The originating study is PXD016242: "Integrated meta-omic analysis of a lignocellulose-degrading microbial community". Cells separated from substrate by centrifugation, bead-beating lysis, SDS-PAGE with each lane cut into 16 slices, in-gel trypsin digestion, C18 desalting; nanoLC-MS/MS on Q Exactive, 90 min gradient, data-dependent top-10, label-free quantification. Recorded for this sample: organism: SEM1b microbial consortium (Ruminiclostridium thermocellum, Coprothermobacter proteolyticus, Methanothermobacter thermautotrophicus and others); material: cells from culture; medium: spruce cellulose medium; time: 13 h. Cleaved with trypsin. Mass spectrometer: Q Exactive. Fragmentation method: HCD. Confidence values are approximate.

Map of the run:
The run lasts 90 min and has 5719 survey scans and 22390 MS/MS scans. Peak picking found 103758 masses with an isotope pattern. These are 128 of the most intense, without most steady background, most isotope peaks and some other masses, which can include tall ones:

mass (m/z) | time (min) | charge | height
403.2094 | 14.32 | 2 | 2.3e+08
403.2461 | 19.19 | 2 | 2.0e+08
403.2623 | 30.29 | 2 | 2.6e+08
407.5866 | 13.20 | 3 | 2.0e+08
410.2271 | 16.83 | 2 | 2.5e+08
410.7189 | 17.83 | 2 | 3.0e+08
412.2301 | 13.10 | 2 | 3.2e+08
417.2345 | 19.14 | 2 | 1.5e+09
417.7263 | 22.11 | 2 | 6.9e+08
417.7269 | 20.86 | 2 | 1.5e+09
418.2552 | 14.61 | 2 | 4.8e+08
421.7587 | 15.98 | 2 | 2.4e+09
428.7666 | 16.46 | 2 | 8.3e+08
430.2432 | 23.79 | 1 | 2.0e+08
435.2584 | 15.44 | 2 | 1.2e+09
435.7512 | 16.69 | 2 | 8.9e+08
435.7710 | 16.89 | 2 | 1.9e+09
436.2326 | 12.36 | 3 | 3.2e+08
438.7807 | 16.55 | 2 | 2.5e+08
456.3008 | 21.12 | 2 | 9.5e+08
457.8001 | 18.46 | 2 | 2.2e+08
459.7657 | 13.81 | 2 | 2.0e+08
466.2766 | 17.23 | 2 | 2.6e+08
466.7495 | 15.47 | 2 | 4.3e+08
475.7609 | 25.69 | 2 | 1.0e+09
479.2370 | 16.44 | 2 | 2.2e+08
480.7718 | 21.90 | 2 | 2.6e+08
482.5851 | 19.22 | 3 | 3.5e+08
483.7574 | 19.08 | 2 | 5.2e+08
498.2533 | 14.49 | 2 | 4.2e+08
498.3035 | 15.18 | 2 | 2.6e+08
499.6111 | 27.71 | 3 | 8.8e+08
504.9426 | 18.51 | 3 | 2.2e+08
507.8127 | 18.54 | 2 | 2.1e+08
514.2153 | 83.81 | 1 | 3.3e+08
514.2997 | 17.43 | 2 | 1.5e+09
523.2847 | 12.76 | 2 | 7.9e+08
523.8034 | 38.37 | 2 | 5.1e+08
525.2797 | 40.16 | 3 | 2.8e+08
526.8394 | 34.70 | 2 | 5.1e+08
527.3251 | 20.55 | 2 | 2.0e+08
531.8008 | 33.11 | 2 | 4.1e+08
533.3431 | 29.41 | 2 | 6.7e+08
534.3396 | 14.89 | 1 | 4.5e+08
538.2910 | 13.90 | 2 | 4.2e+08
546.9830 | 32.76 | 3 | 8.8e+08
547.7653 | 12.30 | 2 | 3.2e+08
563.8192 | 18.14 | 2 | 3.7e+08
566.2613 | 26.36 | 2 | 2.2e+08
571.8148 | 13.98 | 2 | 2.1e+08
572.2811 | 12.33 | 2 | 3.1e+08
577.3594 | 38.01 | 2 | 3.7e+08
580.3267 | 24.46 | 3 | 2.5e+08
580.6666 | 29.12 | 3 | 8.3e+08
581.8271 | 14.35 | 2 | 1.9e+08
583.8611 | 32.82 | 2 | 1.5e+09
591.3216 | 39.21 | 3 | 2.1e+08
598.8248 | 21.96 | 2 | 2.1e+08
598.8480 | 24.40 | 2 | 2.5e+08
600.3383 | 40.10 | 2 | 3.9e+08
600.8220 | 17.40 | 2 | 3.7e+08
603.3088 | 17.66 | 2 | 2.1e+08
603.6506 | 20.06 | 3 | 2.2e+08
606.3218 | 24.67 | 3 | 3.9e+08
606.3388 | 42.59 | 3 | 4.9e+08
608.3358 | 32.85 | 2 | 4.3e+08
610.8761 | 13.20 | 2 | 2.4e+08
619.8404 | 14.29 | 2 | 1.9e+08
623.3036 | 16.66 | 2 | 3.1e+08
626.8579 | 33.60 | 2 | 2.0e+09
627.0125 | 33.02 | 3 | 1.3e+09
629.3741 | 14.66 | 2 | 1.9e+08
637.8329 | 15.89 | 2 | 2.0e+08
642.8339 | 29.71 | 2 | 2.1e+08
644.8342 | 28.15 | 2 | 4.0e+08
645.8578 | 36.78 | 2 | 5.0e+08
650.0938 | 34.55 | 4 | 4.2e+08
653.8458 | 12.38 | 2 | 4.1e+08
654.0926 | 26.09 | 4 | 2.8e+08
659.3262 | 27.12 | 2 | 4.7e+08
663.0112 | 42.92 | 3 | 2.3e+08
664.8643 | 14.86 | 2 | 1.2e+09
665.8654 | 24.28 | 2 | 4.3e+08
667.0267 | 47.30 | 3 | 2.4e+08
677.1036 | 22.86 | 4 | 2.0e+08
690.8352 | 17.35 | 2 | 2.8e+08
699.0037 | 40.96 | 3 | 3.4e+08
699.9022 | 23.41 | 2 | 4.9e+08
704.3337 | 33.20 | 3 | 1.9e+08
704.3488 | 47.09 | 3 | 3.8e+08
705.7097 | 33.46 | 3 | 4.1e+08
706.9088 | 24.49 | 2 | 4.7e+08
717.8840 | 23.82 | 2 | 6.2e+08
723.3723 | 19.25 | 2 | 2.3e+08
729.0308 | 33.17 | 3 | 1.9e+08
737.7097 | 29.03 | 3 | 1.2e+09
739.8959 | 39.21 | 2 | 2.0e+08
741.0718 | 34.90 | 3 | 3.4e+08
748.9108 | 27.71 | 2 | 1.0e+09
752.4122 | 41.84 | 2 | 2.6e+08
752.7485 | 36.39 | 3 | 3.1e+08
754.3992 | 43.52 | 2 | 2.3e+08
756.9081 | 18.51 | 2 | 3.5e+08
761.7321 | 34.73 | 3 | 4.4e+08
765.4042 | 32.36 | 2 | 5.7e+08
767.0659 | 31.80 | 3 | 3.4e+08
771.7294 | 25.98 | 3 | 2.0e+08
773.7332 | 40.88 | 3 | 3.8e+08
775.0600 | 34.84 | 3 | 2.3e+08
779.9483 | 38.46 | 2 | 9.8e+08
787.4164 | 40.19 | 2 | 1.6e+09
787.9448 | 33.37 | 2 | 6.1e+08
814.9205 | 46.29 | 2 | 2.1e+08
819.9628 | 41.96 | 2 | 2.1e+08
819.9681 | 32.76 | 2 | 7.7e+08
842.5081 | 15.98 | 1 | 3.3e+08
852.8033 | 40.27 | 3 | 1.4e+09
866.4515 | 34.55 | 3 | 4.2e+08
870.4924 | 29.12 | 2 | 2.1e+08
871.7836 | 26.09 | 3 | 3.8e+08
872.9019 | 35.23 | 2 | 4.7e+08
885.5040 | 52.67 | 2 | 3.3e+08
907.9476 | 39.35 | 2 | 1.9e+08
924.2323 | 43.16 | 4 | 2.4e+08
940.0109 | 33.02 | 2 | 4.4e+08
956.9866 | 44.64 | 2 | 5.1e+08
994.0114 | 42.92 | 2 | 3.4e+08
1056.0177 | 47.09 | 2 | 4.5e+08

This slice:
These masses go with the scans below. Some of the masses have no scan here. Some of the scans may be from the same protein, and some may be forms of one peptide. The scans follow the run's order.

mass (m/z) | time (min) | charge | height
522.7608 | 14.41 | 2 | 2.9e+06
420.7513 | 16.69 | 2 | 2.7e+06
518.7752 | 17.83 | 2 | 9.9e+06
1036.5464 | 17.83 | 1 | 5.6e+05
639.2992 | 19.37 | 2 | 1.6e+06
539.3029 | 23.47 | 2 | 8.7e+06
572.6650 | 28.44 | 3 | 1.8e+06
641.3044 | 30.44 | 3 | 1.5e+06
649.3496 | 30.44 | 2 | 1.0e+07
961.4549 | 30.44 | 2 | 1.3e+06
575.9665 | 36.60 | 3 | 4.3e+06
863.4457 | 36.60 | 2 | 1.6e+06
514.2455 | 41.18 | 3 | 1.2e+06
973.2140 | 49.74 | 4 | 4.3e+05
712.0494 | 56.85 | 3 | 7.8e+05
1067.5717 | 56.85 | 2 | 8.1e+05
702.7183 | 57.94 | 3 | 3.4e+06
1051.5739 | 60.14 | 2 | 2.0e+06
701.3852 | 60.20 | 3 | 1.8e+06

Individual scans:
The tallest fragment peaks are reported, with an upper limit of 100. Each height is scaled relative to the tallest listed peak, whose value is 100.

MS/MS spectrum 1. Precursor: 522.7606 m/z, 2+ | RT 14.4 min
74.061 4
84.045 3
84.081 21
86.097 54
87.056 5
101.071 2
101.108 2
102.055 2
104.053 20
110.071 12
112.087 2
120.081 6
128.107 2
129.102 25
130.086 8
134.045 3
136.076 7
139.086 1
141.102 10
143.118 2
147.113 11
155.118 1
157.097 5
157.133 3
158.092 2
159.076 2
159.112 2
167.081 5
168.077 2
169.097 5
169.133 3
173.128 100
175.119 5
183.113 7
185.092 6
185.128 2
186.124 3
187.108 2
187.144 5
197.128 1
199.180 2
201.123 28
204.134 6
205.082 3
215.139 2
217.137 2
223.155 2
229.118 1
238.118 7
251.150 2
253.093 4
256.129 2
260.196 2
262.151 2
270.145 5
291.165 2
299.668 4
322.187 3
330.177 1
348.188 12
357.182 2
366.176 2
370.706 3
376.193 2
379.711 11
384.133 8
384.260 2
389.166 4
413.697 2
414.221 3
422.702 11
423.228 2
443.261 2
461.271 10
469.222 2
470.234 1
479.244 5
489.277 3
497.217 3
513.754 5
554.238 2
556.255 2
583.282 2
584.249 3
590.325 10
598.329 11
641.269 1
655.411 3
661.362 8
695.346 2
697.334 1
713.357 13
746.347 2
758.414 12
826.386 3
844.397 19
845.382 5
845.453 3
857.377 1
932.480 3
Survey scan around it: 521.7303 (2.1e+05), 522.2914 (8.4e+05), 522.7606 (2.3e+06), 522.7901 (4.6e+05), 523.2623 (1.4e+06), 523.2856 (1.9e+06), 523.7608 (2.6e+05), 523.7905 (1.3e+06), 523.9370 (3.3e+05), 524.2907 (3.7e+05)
Possible peptides: {"SLMDHLGSGK": 0.99}
Source protein: Glucose-1-phosphate adenylyltransferase, GlgD subunit (Cthe_3167, A3DK83, Acetivibrio thermocellus)
Interpreted peaks:
84.081 immonium K-NH3
86.097 immonium L/I
101.108 immonium K
104.053 immonium M
110.071 immonium H
129.102 y1-H2O
130.086 y1-NH3
147.113 y1
173.128 a2
183.113 b2-H2O
186.124 y2-H2O
187.108 y2-NH3
201.123 b2
204.134 y2
223.155 int HL-CO
251.150 int HL
253.093 int DH
291.165 y3
299.668 y6++
330.177 y4-H2O
348.188 y4
357.182 y7++
366.176 int DHL
384.133 int MDH
413.697 y8-H2O++
422.702 y8++
443.261 y5-H2O
461.271 y5
470.234 y9-H2O++
479.244 y9++
497.217 int LMDH
513.754 precursor-H2O++
556.255 a5
584.249 b5
598.329 y6
695.346 y7-H2O
697.334 b6
713.357 y7
826.386 y8-H2O
844.397 y8

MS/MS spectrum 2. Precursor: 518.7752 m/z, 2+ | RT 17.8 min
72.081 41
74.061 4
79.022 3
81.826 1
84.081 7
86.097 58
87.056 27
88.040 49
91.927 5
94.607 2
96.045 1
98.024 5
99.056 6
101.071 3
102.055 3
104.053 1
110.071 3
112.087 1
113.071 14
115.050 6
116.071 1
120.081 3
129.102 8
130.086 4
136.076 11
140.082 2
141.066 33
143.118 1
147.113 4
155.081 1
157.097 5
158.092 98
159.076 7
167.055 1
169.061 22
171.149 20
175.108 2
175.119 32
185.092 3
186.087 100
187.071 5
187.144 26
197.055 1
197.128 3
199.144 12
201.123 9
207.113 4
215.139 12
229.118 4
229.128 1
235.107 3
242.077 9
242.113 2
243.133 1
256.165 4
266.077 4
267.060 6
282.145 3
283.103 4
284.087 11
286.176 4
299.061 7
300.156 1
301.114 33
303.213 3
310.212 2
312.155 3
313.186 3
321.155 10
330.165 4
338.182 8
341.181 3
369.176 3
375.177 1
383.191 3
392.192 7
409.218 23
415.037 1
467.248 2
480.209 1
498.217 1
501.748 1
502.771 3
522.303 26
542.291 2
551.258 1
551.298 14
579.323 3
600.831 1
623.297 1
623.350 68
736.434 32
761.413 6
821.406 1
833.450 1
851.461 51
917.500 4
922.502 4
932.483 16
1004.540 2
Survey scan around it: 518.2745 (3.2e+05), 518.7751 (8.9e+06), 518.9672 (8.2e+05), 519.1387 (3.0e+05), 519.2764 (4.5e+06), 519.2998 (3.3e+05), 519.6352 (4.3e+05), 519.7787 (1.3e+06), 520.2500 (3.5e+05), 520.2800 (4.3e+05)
Possible peptides: {"NADITIAYR": 0.99}
Source protein: Glucose-1-phosphate adenylyltransferase, GlgD subunit (Cthe_3167, A3DK83, Acetivibrio thermocellus)
Interpreted peaks:
74.061 immonium T
86.097 immonium L/I
87.056 a1
88.040 immonium D
112.087 immonium R-NH3
136.076 immonium Y
158.092 a2
159.076 int AD-CO
169.061 b2-NH3
175.119 y1
186.087 b2
187.071 int AD
187.144 int IT-CO
197.128 int IT-H2O
201.123 int DI-CO
207.113 int AY-CO
215.139 int IT
229.118 int DI
235.107 int AY
283.103 b3-H2O
284.087 b3-NH3
286.176 int TIA
300.156 int ADI
301.114 b3
312.155 int DIT-H2O
321.155 y2-NH3
330.165 int DIT
338.182 y2
392.192 y3-NH3
409.218 y3
498.217 b5-NH3
522.303 y4
623.350 y5
736.434 y6
833.450 y7-H2O
851.461 y7
922.502 y8

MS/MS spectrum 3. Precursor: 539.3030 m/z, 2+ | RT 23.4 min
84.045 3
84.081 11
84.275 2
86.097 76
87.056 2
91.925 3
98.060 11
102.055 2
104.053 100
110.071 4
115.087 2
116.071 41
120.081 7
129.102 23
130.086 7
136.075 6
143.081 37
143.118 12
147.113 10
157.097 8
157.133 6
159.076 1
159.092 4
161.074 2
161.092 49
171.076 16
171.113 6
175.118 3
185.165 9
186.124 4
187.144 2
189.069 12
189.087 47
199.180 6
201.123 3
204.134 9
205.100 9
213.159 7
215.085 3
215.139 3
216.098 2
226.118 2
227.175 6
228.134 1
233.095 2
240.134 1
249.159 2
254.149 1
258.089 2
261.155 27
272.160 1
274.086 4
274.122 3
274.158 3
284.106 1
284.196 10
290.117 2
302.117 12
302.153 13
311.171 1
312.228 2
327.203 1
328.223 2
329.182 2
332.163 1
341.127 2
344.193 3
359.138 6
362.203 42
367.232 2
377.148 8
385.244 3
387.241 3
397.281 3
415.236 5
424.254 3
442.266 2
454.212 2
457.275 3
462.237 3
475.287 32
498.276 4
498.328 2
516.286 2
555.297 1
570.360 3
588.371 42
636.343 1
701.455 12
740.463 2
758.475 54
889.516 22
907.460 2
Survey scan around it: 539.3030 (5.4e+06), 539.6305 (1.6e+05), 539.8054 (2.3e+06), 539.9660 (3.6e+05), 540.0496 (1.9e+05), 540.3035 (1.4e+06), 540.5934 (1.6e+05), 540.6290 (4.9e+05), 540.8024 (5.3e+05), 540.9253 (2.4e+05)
Possible peptides: {"STMGIILTGGK": 0.99}
Source protein: Glucose-1-phosphate adenylyltransferase, GlgD subunit (Cthe_3167, A3DK83, Acetivibrio thermocellus)
Interpreted peaks:
84.081 immonium K-NH3
86.097 immonium L/I
104.053 immonium M
129.102 y1-H2O
130.086 y1-NH3
143.118 int GI-CO
147.113 y1
159.076 int TG
161.074 int MG-CO
161.092 a2
171.076 b2-H2O
171.113 int GI
186.124 y2-H2O
187.144 int LT-CO
189.069 int MG
189.087 b2
199.180 int II-CO
204.134 y2
205.100 int TM-CO
215.085 int TM-H2O
215.139 int LT
216.098 int TGG
227.175 int II
233.095 int TM
254.149 int LTG-H2O
261.155 y3
272.160 int LTG
284.196 int GII
290.117 int TMG
302.117 b3-H2O
302.153 int MGI
328.223 int ILT
329.182 int LTGG
344.193 y4-H2O
359.138 b4-H2O
362.203 y4
377.148 b4
385.244 int ILTG
397.281 int GIIL
415.236 int MGII
457.275 y5-H2O
475.287 y5
570.360 y6-H2O
588.371 y6
701.455 y7
740.463 y8-H2O
758.475 y8
889.516 y9

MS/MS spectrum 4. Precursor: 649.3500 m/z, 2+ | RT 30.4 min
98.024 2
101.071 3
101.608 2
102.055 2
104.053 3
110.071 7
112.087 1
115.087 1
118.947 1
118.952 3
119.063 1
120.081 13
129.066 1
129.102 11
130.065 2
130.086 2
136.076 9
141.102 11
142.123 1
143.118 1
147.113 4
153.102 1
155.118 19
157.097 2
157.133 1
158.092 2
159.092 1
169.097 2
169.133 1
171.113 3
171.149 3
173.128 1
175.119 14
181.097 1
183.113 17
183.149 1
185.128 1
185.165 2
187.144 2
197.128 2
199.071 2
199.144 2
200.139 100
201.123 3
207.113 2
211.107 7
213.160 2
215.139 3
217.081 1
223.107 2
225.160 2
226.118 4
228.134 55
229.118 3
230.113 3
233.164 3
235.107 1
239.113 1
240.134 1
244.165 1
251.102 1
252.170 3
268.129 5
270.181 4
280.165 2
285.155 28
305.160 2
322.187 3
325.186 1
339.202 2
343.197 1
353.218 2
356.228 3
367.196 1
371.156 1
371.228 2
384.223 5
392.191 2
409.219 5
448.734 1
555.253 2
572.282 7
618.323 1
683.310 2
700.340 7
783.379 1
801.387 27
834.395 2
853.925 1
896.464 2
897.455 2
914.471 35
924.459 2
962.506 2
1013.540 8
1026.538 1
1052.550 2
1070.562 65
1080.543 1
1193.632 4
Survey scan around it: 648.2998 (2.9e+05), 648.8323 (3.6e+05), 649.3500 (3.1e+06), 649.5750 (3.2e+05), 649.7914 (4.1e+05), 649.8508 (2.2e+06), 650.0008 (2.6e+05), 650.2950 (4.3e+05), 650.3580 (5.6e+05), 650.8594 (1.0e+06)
Possible peptides: {"NIGVLTQYSFR": 0.99}
Source protein: Glucose-1-phosphate adenylyltransferase, GlgD subunit (Cthe_3167, A3DK83, Acetivibrio thermocellus)
Interpreted peaks:
101.071 immonium Q
112.087 immonium R-NH3
120.081 immonium F
129.102 int GV-CO
136.076 immonium Y
143.118 int IG-CO
157.097 int GV
158.092 y1-NH3
171.113 int IG
175.119 y1
185.165 int VL-CO
187.144 int LT-CO
197.128 int LT-H2O
200.139 a2
207.113 int SF-CO
211.107 b2-NH3
213.160 int VL
215.139 int LT
223.107 int YS-CO
228.134 b2
230.113 int TQ
235.107 int SF
251.102 int YS
268.129 b3-NH3
270.181 int IGV
285.155 b3
305.160 y2-NH3
322.187 y2
325.186 int LTQ-H2O
343.197 int LTQ
356.228 a4
367.196 b4-NH3
371.228 int GVLT
384.223 b4
392.191 y3-NH3
409.219 y3
448.734 y7-H2O++
555.253 y4-NH3
572.282 y4
683.310 y5-NH3
700.340 y5
783.379 y6-H2O
801.387 y6
896.464 y7-H2O
914.471 y7
1013.540 y8
1052.550 y9-H2O
1070.562 y9

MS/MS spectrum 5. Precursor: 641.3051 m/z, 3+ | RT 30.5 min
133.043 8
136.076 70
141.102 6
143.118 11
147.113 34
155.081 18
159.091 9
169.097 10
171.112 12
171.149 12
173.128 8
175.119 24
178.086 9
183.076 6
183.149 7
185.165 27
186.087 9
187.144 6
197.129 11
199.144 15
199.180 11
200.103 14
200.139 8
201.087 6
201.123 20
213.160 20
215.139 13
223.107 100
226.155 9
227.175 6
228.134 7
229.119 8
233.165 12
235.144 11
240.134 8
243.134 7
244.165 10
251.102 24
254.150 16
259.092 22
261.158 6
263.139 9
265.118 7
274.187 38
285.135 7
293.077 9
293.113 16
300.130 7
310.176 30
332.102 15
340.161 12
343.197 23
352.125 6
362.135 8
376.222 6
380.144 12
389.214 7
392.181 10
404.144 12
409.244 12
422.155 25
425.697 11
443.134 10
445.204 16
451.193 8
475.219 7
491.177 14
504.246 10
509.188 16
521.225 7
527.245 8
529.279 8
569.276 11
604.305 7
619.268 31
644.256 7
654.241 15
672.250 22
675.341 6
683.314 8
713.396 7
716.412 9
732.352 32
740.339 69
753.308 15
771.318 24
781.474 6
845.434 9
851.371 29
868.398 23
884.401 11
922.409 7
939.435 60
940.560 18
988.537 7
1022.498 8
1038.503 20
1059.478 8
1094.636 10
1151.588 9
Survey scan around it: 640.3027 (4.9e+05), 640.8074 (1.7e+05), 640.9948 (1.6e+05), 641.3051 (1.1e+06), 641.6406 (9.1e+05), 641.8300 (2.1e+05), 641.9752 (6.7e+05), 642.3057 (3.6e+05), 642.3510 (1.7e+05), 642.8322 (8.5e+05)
Possible peptides: {"SYEEYVLVAQGNC[Carbamidomethyl]VYK": 0.99}
Source protein: Glucose-1-phosphate adenylyltransferase, GlgD subunit (Cthe_3167, A3DK83, Acetivibrio thermocellus)
Interpreted peaks:
133.043 immonium C(cam)
136.076 immonium Y
143.118 int VA-CO
147.113 y1
171.112 int VA
185.165 int VL-CO
186.087 int QG
200.103 int AQ
213.160 int VL
223.107 a2
235.144 int YV-CO
251.102 b2
259.092 int EE
263.139 int YV
265.118 int YE-CO
293.113 int YE
300.130 int QGN
310.176 y2
332.102 int GNC[Carbamidomethyl]
362.135 b3-H2O
376.222 int YVL
380.144 b3
392.181 int EYV
404.144 int YEE-H2O
409.244 y3
422.155 int YEE
491.177 b4-H2O
509.188 b4
521.225 int EEYV
569.276 y4
644.256 a5
654.241 b5-H2O
672.250 b5
683.314 y5
740.339 y6
753.308 b6-H2O
771.318 b6
851.371 y7-NH3
868.398 y7
884.401 b7
922.409 y8-NH3
939.435 y8
1038.503 y9
1151.588 y10

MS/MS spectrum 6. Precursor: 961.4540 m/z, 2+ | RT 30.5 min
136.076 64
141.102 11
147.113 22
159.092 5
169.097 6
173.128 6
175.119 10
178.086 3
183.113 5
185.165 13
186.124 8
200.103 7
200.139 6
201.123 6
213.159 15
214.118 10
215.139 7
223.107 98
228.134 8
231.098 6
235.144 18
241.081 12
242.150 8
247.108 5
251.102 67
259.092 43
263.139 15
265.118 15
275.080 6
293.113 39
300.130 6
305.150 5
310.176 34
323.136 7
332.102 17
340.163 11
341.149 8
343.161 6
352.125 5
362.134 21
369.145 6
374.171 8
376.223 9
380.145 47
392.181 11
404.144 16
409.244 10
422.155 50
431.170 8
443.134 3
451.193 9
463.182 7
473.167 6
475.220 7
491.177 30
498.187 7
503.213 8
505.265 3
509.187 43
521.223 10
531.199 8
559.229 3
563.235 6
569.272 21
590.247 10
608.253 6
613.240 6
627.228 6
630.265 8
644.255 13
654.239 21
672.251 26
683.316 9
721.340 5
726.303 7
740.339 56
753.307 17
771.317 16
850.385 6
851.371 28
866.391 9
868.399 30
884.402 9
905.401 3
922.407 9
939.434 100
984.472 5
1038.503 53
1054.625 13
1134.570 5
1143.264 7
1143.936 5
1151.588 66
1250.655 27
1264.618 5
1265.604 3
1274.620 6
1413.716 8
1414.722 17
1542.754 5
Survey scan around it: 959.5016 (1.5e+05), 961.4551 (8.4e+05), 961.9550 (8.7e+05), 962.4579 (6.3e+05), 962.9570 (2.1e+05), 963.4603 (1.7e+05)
Same neutral mass as scan 5, at another charge and at about the same time. The peaks in common include that scan's y3, y4, y5, y6, y7, y8, y9 and y10.
Possible peptides: {"SYEEYVLVAQGNC[Carbamidomethyl]VYK": 0.99}
Source protein: Glucose-1-phosphate adenylyltransferase, GlgD subunit (Cthe_3167, A3DK83, Acetivibrio thermocellus)
Interpreted peaks:
136.076 immonium Y
147.113 y1
185.165 int VL-CO
200.103 int AQ
213.159 int VL
223.107 a2
231.098 int EE-CO
235.144 int YV-CO
241.081 int EE-H2O
251.102 b2
259.092 int EE
263.139 int YV
265.118 int YE-CO
275.080 int NC[Carbamidomethyl]
293.113 int YE
300.130 int QGN
310.176 y2
332.102 int GNC[Carbamidomethyl]
362.134 b3-H2O
374.171 int EYV-H2O
376.223 int YVL
380.145 b3
392.181 int EYV
404.144 int YEE-H2O
409.244 y3
422.155 int YEE
431.170 int GNC[Carbamidomethyl]V
491.177 b4-H2O
505.265 int EYVL
509.187 b4
521.223 int EEYV
569.272 y4
644.255 a5
654.239 b5-H2O
672.251 b5
683.316 y5
740.339 y6
753.307 b6-H2O
771.317 b6
851.371 y7-NH3
866.391 b7-H2O
868.399 y7
884.402 b7
922.407 y8-NH3
939.434 y8
1038.503 y9
1151.588 y10
1250.655 y11
1413.716 y12
1542.754 y13

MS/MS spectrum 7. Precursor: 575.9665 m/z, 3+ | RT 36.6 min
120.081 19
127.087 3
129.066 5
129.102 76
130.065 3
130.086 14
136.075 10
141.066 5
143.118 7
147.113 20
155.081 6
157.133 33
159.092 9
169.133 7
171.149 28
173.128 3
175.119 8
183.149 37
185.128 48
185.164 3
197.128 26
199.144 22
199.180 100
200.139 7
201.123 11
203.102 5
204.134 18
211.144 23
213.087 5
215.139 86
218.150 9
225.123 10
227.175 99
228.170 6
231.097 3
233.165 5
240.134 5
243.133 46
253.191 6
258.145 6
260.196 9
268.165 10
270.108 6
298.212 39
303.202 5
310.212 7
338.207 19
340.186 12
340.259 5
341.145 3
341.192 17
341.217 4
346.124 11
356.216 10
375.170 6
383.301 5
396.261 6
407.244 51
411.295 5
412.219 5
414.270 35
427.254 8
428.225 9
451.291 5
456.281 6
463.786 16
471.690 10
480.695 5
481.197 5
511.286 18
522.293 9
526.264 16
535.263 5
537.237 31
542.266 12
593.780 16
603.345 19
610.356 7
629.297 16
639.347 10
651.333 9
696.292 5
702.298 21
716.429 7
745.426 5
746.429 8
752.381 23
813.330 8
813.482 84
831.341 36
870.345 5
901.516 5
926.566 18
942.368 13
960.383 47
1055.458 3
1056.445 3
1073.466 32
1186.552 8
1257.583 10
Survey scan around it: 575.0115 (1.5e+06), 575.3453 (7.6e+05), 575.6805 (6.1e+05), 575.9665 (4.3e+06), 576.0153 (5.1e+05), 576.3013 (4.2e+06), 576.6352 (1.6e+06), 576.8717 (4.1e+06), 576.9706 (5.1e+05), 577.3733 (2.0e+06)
Possible peptides: {"ELLIALLEEC[Carbamidomethyl]NSHGK": 0.99}
Source protein: Glucose-1-phosphate adenylyltransferase, GlgD subunit (Cthe_3167, A3DK83, Acetivibrio thermocellus)
Interpreted peaks:
129.102 y1-H2O
130.086 y1-NH3
147.113 y1
204.134 y2
215.139 a2
225.123 b2-H2O
243.133 b2
298.212 int LIA
338.207 b3-H2O
341.192 y3
356.216 b3
411.295 int LLIA
427.254 int ALLE
428.225 y4
451.291 b4-H2O
471.690 y8-H2O++
480.695 y8++
481.197 y8++ isotope
537.237 y9++
542.266 y5
593.780 y10++
629.297 y11++
702.298 y6
813.330 y7-H2O
831.341 y7
942.368 y8-H2O
960.383 y8
1055.458 y9-H2O
1056.445 y9-NH3
1073.466 y9
1186.552 y10
1257.583 y11
Looks chimeric with: LLLPISNVVGK (2+, m/z 576.87): b2 227.175, y3 303.202, b3 340.259, y6 603.345, y7 716.429, y8 813.482, y9 926.566

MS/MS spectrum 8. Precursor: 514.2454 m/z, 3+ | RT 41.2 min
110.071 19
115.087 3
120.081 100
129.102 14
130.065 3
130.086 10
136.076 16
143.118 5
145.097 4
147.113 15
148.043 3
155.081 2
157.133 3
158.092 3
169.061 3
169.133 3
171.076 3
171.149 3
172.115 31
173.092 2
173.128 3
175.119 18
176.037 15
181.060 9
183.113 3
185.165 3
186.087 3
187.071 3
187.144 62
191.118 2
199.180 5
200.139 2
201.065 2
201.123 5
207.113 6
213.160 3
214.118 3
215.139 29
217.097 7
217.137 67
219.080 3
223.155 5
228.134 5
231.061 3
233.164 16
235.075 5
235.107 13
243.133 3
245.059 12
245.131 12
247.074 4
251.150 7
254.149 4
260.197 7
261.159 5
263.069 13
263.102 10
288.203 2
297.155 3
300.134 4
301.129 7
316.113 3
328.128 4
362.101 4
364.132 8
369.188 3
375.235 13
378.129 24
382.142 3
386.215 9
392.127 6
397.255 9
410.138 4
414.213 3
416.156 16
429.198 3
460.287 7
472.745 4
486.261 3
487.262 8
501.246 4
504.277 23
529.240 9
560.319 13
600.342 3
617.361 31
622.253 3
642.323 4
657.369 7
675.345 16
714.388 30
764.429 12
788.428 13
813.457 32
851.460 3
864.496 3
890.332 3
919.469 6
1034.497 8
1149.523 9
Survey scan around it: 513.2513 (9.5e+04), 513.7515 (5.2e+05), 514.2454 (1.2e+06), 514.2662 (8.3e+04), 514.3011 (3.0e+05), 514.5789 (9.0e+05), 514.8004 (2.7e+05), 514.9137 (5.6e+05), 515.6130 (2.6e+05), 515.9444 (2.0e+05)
Possible peptides: {"MLFDDMLDYHIK": 0.99}
Source protein: Glucose-1-phosphate adenylyltransferase, GlgD subunit (Cthe_3167, A3DK83, Acetivibrio thermocellus)
Interpreted peaks:
110.071 immonium H
120.081 immonium F
129.102 y1-H2O
130.086 y1-NH3
136.076 immonium Y
147.113 y1
217.137 a2
245.131 b2
260.197 y2
362.101 int DDM
378.129 int FDD
397.255 y3
414.213 int YHI
416.156 int DYH
529.240 int LDYH
560.319 y4
622.253 b5
675.345 y5
788.428 y6
919.469 y7
1034.497 y8
1149.523 y9

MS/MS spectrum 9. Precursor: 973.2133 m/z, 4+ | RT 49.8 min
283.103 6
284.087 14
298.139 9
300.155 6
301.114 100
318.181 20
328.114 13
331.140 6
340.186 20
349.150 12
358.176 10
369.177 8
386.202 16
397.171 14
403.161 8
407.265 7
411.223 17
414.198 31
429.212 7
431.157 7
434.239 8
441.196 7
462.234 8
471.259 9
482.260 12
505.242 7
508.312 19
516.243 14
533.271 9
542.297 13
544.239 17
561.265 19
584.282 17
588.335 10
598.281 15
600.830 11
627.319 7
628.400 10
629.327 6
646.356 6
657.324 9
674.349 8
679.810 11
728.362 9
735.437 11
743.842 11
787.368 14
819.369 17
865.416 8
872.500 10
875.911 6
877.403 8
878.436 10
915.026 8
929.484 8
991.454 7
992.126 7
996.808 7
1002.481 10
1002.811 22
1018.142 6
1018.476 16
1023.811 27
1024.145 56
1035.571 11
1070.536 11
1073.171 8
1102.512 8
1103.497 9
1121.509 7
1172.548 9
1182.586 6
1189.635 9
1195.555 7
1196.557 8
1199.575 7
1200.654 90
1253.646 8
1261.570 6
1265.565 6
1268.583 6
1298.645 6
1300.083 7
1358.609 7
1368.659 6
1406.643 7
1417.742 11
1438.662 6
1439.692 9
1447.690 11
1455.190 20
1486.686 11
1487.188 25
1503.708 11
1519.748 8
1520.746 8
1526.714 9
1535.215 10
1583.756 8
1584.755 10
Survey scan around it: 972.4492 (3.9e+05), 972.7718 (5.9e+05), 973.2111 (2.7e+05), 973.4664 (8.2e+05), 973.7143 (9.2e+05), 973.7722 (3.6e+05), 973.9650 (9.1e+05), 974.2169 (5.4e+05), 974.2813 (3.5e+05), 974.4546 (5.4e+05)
Possible peptides: {"NEGLFIFPPYLAGEHSGWYQGSADAM[Oxidation]YHNITFLK": 0.99}
Source protein: Glucose-1-phosphate adenylyltransferase, GlgD subunit (Cthe_3167, A3DK83, Acetivibrio thermocellus)
Interpreted peaks:
283.103 b3-H2O
284.087 b3-NH3
300.155 int EGL
301.114 b3
318.181 int GLF
331.140 int SGW
349.150 int YQG
358.176 int PPY
386.202 a4
397.171 b4-NH3
407.265 y3
414.198 b4
471.259 int PPYL
505.242 int FPPY
508.312 y4
533.271 a5
542.297 int PPYLA
544.239 b5-NH3
561.265 b5
627.319 y10++
646.356 a6
657.324 b6-NH3
674.349 b6
735.437 y6
872.500 y7
991.454 y26+++
1023.811 y27+++
1024.145 y27+++ isotope
1035.571 y8
1182.586 y9
1189.635 y10-CH4SO
1253.646 y10
1300.083 y23++
1368.659 y11
1439.692 y12
1486.686 y26++
1487.188 y26++ isotope
1519.748 y14-CH4SO
1520.746 y14-CH4SO isotope
1526.714 y13
1535.215 y27++
1583.756 y14
1584.755 y14 isotope

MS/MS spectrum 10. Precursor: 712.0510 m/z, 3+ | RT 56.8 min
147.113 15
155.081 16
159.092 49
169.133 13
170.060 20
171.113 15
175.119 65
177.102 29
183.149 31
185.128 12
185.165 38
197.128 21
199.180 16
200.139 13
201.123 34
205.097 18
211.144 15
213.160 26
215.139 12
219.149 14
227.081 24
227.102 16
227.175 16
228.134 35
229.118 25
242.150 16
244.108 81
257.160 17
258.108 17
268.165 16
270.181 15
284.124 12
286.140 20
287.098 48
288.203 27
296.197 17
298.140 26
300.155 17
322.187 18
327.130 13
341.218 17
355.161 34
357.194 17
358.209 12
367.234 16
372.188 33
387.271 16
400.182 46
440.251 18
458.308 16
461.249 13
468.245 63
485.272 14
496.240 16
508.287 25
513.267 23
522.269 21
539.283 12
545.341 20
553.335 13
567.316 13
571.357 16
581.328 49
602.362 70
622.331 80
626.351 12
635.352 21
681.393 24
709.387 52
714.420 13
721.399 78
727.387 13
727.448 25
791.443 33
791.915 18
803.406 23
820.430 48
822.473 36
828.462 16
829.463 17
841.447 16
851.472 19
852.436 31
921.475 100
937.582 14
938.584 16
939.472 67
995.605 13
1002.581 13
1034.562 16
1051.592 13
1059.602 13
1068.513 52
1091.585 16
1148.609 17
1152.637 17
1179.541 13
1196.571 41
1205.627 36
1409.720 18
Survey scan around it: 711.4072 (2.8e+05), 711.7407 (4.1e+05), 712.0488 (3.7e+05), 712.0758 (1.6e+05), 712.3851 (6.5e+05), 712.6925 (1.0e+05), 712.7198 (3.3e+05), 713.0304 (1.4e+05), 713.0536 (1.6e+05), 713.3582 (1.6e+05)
Possible peptides: {"GDNLILVGFGGGLTW[Dioxidation]GSAVIR": 0.90}
Source protein: Beta-ketoacyl-[acyl-carrier-protein] synthase III (fabH, A3DDZ1, Acetivibrio thermocellus)
Interpreted peaks:
159.092 immonium W
175.119 y1
228.134 int GGL
270.181 int LVG
287.098 b3
288.203 y2
341.218 int NLI
372.188 a4
387.271 y3
400.182 b4
458.308 y4
485.272 a5
496.240 b5-NH3
513.267 b5
545.341 y5
602.362 y6
626.351 b6
803.406 y7-NH3
820.430 y7
921.475 y8
1034.562 y9
1091.585 y10
1148.609 y11
1205.627 y12
1409.720 y14

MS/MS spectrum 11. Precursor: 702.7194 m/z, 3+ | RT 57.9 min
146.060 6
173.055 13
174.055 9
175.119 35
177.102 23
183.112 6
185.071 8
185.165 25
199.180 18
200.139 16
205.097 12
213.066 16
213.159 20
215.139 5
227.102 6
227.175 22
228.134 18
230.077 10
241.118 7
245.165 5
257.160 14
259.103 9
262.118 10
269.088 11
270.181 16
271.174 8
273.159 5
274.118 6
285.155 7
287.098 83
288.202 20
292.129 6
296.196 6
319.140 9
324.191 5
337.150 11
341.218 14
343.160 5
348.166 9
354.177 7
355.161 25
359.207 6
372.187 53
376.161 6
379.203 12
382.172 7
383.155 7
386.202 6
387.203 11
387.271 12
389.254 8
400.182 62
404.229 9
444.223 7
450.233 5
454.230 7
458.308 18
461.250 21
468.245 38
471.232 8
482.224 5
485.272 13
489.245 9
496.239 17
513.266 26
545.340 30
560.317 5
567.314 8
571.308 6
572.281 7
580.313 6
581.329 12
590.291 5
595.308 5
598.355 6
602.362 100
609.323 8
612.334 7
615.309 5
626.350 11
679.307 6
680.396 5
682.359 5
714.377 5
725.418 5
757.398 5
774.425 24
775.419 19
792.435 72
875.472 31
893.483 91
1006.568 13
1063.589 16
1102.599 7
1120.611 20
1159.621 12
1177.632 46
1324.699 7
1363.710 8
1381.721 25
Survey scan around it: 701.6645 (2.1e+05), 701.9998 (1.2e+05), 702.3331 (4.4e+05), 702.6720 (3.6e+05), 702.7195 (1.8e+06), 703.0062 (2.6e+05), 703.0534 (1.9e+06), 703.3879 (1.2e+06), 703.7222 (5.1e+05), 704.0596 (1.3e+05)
Compared with scan 10, this peptide measures about 27.99 Da lighter. The peaks in common include that scan's b5, b6, y1, y2, y3, y4, y5 and y6. Moved by the same mass: that scan's y7 to 792.435, y8 to 893.483, y9 to 1006.568, y10 to 1063.589, y11 to 1120.611.
Possible peptides: {"GDNLILVGFGGGLTW[Trp->Kynurenin]GSAVIR": 0.90}
Source protein: Beta-ketoacyl-[acyl-carrier-protein] synthase III (fabH, A3DDZ1, Acetivibrio thermocellus)
Interpreted peaks:
173.055 b2
175.119 y1
177.102 int GF-CO
185.165 int LV-CO
199.180 int LI-CO
200.139 int NL-CO
205.097 int GF
213.159 int LV
215.139 int LT
227.175 int LI
228.134 int NL
230.077 int DN
259.103 a3
262.118 int GFG
269.088 b3-H2O
270.181 int LVG
271.174 y2-NH3
274.118 int TW[Trp->Kynurenin]-H2O
285.155 int GGGL
287.098 b3
288.202 y2
292.129 int TW[Trp->Kynurenin]
319.140 int GFGG
341.218 int NLI
343.160 int DNL
372.187 a4
382.172 b4-H2O
383.155 b4-NH3
387.271 y3
400.182 b4
458.308 y4
485.272 a5
496.239 b5-NH3
513.266 b5
545.340 y5
580.313 y12-H2O++
598.355 a6
602.362 y6
609.323 b6-NH3
626.350 b6
682.359 y14-H2O++
725.418 b7
774.425 y7-H2O
792.435 y7
875.472 y8-H2O
893.483 y8
1006.568 y9
1063.589 y10
1102.599 y11-H2O
1120.611 y11
1159.621 y12-H2O
1177.632 y12
1324.699 y13
1363.710 y14-H2O
1381.721 y14

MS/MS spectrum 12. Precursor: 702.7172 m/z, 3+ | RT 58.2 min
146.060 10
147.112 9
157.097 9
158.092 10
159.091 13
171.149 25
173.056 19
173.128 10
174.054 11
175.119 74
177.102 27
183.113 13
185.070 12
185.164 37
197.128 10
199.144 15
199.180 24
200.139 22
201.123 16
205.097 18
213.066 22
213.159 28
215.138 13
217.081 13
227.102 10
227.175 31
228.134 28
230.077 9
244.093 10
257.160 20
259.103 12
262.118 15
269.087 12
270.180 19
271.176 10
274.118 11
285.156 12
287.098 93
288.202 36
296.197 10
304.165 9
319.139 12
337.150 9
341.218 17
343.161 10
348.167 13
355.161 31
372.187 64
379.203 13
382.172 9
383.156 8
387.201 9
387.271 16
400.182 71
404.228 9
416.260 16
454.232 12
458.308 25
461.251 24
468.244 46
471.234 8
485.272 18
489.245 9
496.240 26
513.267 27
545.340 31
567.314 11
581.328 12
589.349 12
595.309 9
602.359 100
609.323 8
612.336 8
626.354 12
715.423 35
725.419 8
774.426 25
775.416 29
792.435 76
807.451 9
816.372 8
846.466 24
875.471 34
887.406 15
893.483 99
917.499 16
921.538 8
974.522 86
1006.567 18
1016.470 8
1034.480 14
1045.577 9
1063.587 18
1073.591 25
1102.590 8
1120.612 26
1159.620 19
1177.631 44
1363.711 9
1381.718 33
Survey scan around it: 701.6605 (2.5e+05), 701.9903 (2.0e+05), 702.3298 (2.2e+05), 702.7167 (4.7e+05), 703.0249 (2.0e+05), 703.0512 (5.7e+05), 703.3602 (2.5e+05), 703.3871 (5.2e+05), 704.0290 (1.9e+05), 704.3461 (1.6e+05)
Same precursor as scan 11 and at about the same time. Shared peaks include scan 11's y6, y7, y8, y9, y10, y11, y12 and y14.
Possible peptides: {"GDNLILVGFGGGLTW[Trp->Kynurenin]GSAVIR": 0.90}
Source protein: Beta-ketoacyl-[acyl-carrier-protein] synthase III (fabH, A3DDZ1, Acetivibrio thermocellus)
Interpreted peaks:
157.097 int VG
158.092 y1-NH3
159.091 immonium W
173.056 b2
175.119 y1
177.102 int GF-CO
185.164 int LV-CO
197.128 int LT-H2O
199.180 int LI-CO
200.139 int NL-CO
205.097 int GF
213.159 int LV
215.138 int LT
227.175 int LI
228.134 int NL
230.077 int DN
259.103 a3
262.118 int GFG
269.087 b3-H2O
270.180 int LVG
271.176 y2-NH3
285.156 int GGGL
287.098 b3
288.202 y2
304.165 int VGF
319.139 int GFGG
341.218 int NLI
343.161 int DNL
372.187 a4
382.172 b4-H2O
383.156 b4-NH3
387.271 y3
400.182 b4
458.308 y4
485.272 a5
496.240 b5-NH3
513.267 b5
545.340 y5
602.359 y6
609.323 b6-NH3
626.354 b6
725.419 b7
774.426 y7-H2O
775.416 y7-NH3
792.435 y7
875.471 y8-H2O
893.483 y8
1006.567 y9
1045.577 y10-H2O
1063.587 y10
1102.590 y11-H2O
1120.612 y11
1159.620 y12-H2O
1177.631 y12
1363.711 y14-H2O
1381.718 y14

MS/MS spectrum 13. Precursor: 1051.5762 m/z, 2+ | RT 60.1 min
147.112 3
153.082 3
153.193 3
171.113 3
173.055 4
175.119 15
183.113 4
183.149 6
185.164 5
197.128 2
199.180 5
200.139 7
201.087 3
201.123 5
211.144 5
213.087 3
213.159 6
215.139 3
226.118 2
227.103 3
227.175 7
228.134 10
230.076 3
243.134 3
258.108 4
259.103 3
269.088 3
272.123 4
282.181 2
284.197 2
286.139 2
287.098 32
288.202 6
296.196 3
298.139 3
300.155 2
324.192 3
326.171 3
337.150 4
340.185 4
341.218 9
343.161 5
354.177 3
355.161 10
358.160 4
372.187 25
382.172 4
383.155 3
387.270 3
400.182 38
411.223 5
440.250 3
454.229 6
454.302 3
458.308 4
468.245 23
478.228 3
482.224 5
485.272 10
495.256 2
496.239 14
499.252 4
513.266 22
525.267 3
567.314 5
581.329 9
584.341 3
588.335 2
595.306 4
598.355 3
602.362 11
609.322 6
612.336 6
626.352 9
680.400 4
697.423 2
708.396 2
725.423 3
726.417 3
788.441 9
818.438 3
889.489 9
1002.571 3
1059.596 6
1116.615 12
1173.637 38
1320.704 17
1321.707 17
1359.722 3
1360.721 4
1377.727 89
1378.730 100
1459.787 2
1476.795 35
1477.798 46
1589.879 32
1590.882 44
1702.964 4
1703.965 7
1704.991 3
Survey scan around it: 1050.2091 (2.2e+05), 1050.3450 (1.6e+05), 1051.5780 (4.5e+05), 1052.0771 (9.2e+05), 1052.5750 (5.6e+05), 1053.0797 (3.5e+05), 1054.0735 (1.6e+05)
Compared with scan 12, the neutral mass is about 3.99 Da lighter. Shared peaks include scan 12's b5, b6, b7, y1, y2, y3, y4 and y6. Shifted by that mass: scan 12's y7 to 788.441, y8 to 889.489, y9 to 1002.571, y10 to 1059.596, y11 to 1116.615.
Possible peptides: {"GDNLILVGFGGGLTWGSAVIR": 0.99}
Source protein: Beta-ketoacyl-[acyl-carrier-protein] synthase III (fabH, A3DDZ1, Acetivibrio thermocellus)
Interpreted peaks:
171.113 int GL
173.055 b2
175.119 y1
185.164 int LV-CO
197.128 int LT-H2O
199.180 int LI-CO
200.139 int NL-CO
213.159 int LV
215.139 int LT
227.175 int LI
228.134 int NL
230.076 int DN
259.103 a3
269.088 b3-H2O
284.197 int AVI
287.098 b3
288.202 y2
341.218 int NLI
343.161 int DNL
372.187 a4
382.172 b4-H2O
383.155 b4-NH3
387.270 y3
400.182 b4
454.302 int NLIL
458.308 y4
485.272 a5
495.256 b5-H2O
496.239 b5-NH3
513.266 b5
598.355 a6
602.362 y6
609.322 b6-NH3
626.352 b6
697.423 a7
708.396 b7-NH3
725.423 b7
788.441 y7
889.489 y8
1002.571 y9
1059.596 y10
1116.615 y11
1173.637 y12
1320.704 y13
1321.707 y13 isotope
1359.722 y14-H2O
1360.721 y14-H2O isotope
1377.727 y14
1378.730 y14 isotope
1476.795 y15
1477.798 y15 isotope
1589.879 y16
1590.882 y16 isotope
1702.964 y17
1703.965 y17 isotope

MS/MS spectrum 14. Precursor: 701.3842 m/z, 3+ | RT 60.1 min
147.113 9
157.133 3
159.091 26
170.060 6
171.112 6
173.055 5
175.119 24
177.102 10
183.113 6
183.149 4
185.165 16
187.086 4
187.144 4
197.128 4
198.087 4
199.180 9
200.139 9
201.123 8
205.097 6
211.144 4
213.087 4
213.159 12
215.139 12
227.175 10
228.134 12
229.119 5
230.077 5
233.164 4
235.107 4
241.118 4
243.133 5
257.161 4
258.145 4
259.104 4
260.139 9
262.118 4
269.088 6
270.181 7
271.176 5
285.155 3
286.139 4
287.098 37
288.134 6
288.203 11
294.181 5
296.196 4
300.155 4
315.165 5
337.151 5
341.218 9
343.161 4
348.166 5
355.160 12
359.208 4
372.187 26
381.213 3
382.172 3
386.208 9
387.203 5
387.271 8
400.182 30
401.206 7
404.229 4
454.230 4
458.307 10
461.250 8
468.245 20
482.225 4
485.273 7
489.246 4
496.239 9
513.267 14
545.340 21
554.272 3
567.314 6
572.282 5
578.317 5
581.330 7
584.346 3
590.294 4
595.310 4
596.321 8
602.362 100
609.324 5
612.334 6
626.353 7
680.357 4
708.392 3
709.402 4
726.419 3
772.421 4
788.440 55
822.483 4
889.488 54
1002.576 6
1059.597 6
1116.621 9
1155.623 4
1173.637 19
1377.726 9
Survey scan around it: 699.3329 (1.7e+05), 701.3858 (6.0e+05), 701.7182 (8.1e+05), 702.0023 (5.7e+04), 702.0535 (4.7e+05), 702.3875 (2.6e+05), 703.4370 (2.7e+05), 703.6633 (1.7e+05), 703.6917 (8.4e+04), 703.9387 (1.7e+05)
Same neutral mass as scan 13, in a different charge state and at about the same time. Shared peaks include that scan's y6, y7, y8, y9, y10, y11, y12 and y14.
Possible peptides: {"GDNLILVGFGGGLTWGSAVIR": 0.99}
Source protein: Beta-ketoacyl-[acyl-carrier-protein] synthase III (fabH, A3DDZ1, Acetivibrio thermocellus)
Interpreted peaks:
159.091 immonium W
171.112 int GL
173.055 b2
175.119 y1
177.102 int GF-CO
185.165 int LV-CO
187.144 int LT-CO
197.128 int LT-H2O
199.180 int LI-CO
200.139 int NL-CO
205.097 int GF
213.159 int LV
215.139 int LT
227.175 int LI
228.134 int NL
230.077 int DN
258.145 int SAV
259.104 a3
260.139 int TW-CO
262.118 int GFG
269.088 b3-H2O
270.181 int LVG
271.176 y2-NH3
285.155 int GGGL
287.098 b3
288.134 int TW
288.203 y2
315.165 int GSAV
341.218 int NLI
343.161 int DNL
372.187 a4
382.172 b4-H2O
386.208 y7-NH3++
387.271 y3
400.182 b4
458.307 y4
485.273 a5
496.239 b5-NH3
513.267 b5
545.340 y5
578.317 y12-H2O++
584.346 y6-H2O
602.362 y6
609.324 b6-NH3
626.353 b6
680.357 y14-H2O++
708.392 b7-NH3
788.440 y7
889.488 y8
1002.576 y9
1059.597 y10
1116.621 y11
1155.623 y12-H2O
1173.637 y12
1377.726 y14

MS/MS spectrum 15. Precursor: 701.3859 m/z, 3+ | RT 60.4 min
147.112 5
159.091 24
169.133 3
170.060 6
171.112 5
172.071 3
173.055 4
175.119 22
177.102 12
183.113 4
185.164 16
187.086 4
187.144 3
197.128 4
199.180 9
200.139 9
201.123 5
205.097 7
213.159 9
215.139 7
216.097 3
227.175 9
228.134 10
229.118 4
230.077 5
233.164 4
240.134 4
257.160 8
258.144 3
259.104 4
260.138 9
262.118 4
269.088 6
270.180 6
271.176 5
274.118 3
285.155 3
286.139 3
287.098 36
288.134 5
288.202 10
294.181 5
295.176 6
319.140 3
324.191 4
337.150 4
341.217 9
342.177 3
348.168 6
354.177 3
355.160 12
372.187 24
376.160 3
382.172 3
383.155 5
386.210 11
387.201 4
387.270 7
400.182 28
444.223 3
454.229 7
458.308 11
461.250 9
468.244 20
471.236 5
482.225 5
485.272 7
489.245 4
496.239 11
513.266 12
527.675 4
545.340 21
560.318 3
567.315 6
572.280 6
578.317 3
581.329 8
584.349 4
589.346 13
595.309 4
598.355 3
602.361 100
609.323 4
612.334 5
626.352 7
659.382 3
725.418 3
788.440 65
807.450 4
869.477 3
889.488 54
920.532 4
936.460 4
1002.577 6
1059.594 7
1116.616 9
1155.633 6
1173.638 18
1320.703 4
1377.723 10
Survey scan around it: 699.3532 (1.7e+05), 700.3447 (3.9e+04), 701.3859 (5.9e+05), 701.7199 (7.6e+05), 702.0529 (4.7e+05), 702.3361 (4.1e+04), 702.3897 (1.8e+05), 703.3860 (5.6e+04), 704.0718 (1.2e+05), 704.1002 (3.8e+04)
The same neutral mass as scan 13, at another charge and at about the same time. Recurring here: scan 13's y7, y8, y9, y10, y11, y12, y13 and y14.
Possible peptides: {"GDNLILVGFGGGLTWGSAVIR": 0.99}
Source protein: Beta-ketoacyl-[acyl-carrier-protein] synthase III (fabH, A3DDZ1, Acetivibrio thermocellus)
Interpreted peaks:
159.091 immonium W
171.112 int GL
172.071 int GGG
173.055 b2
175.119 y1
177.102 int GF-CO
185.164 int LV-CO
187.144 int LT-CO
197.128 int LT-H2O
199.180 int LI-CO
200.139 int NL-CO
205.097 int GF
213.159 int LV
215.139 int LT
216.097 int GSA
227.175 int LI
228.134 int NL
230.077 int DN
240.134 int SAV-H2O
258.144 int SAV
259.104 a3
260.138 int TW-CO
262.118 int GFG
269.088 b3-H2O
270.180 int LVG
271.176 y2-NH3
285.155 int GGGL
287.098 b3
288.134 int TW
288.202 y2
319.140 int GFGG
341.217 int NLI
372.187 a4
382.172 b4-H2O
383.155 b4-NH3
386.210 y7-NH3++
387.270 y3
400.182 b4
458.308 y4
485.272 a5
496.239 b5-NH3
513.266 b5
545.340 y5
578.317 y12-H2O++
584.349 y6-H2O
598.355 a6
602.361 y6
609.323 b6-NH3
626.352 b6
725.418 b7
788.440 y7
889.488 y8
1002.577 y9
1059.594 y10
1116.616 y11
1155.633 y12-H2O
1173.638 y12
1320.703 y13
1377.723 y14

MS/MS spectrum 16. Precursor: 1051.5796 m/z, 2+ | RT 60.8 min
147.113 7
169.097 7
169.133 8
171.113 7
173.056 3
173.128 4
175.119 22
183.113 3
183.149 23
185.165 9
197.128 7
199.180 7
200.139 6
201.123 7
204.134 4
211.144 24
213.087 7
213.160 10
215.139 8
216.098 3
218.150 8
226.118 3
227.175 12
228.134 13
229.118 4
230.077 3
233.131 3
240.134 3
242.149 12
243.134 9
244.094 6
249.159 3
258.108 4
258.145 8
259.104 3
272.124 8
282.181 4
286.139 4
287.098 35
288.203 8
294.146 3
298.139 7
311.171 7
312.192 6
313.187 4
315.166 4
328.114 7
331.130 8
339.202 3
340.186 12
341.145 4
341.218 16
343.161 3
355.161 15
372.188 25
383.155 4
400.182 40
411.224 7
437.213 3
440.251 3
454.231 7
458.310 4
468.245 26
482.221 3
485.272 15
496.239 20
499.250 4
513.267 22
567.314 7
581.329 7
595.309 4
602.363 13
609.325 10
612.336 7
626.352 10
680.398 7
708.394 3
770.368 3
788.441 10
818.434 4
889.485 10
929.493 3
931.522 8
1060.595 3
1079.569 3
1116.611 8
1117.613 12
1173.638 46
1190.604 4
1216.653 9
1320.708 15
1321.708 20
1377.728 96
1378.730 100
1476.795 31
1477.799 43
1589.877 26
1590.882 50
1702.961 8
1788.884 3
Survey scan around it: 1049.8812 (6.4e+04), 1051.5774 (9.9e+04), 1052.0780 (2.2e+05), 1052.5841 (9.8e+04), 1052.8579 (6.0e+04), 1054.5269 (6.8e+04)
The same precursor as scan 13. The peaks in common include that scan's y8, y11, y12, y13, y14, y15, y16 and y17.
Possible peptides: {"GDNLILVGFGGGLTWGSAVIR": 0.90}
Source protein: Beta-ketoacyl-[acyl-carrier-protein] synthase III (fabH, A3DDZ1, Acetivibrio thermocellus)
Interpreted peaks:
173.056 b2
175.119 y1
216.098 int GSA
228.134 int GGL
240.134 int SAV-H2O
258.145 int SAV
259.104 a3
287.098 b3
288.203 y2
315.166 int GSAV
341.218 int NLI
343.161 int DNL
372.188 a4
383.155 b4-NH3
400.182 b4
458.310 y4
485.272 a5
496.239 b5-NH3
513.267 b5
602.363 y6
609.325 b6-NH3
626.352 b6
708.394 b7-NH3
788.441 y7
889.485 y8
1116.611 y11
1173.638 y12
1320.708 y13
1321.708 y13 isotope
1377.728 y14
1378.730 y14 isotope
1476.795 y15
1477.799 y15 isotope
1589.877 y16
1590.882 y16 isotope
1702.961 y17

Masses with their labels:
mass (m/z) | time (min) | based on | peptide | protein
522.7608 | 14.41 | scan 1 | SLMDHLGSGK | Glucose-1-phosphate adenylyltransferase, GlgD subunit (A3DK83)
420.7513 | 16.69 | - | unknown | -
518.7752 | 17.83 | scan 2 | NADITIAYR | Glucose-1-phosphate adenylyltransferase, GlgD subunit (A3DK83)
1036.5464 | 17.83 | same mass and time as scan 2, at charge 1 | NADITIAYR | Glucose-1-phosphate adenylyltransferase, GlgD subunit (A3DK83)
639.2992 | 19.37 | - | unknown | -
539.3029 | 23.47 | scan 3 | STMGIILTGGK | Glucose-1-phosphate adenylyltransferase, GlgD subunit (A3DK83)
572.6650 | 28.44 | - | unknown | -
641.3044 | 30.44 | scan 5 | SYEEYVLVAQGNC[Carbamidomethyl]VYK | Glucose-1-phosphate adenylyltransferase, GlgD subunit (A3DK83)
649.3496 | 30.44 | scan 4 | NIGVLTQYSFR | Glucose-1-phosphate adenylyltransferase, GlgD subunit (A3DK83)
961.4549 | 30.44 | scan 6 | SYEEYVLVAQGNC[Carbamidomethyl]VYK | Glucose-1-phosphate adenylyltransferase, GlgD subunit (A3DK83)
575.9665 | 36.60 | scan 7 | ELLIALLEEC[Carbamidomethyl]NSHGK | Glucose-1-phosphate adenylyltransferase, GlgD subunit (A3DK83)
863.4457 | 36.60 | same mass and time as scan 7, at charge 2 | ELLIALLEEC[Carbamidomethyl]NSHGK | Glucose-1-phosphate adenylyltransferase, GlgD subunit (A3DK83)
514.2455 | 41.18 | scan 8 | MLFDDMLDYHIK | Glucose-1-phosphate adenylyltransferase, GlgD subunit (A3DK83)
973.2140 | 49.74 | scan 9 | NEGLFIFPPYLAGEHSGWYQGSADAM[Oxidation]YHNITFLK | Glucose-1-phosphate adenylyltransferase, GlgD subunit (A3DK83)
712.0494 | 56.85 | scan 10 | GDNLILVGFGGGLTW[Dioxidation]GSAVIR | fabH
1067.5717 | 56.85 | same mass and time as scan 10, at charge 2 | GDNLILVGFGGGLTW[Dioxidation]GSAVIR | fabH
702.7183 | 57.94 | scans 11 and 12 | GDNLILVGFGGGLTW[Trp->Kynurenin]GSAVIR | fabH
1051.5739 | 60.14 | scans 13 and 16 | GDNLILVGFGGGLTWGSAVIR | fabH
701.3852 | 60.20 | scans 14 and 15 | GDNLILVGFGGGLTWGSAVIR | fabH

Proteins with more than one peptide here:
- Scans 1, 2, 3, 4, 5, 6, 7, 8 and 9: 8 peptides of Glucose-1-phosphate adenylyltransferase, GlgD subunit (Cthe_3167, A3DK83, Acetivibrio thermocellus). These scans cover residues 3-13, 52-72, 80-113, 115-142, 144-152 and 201-215 of its 373 residues.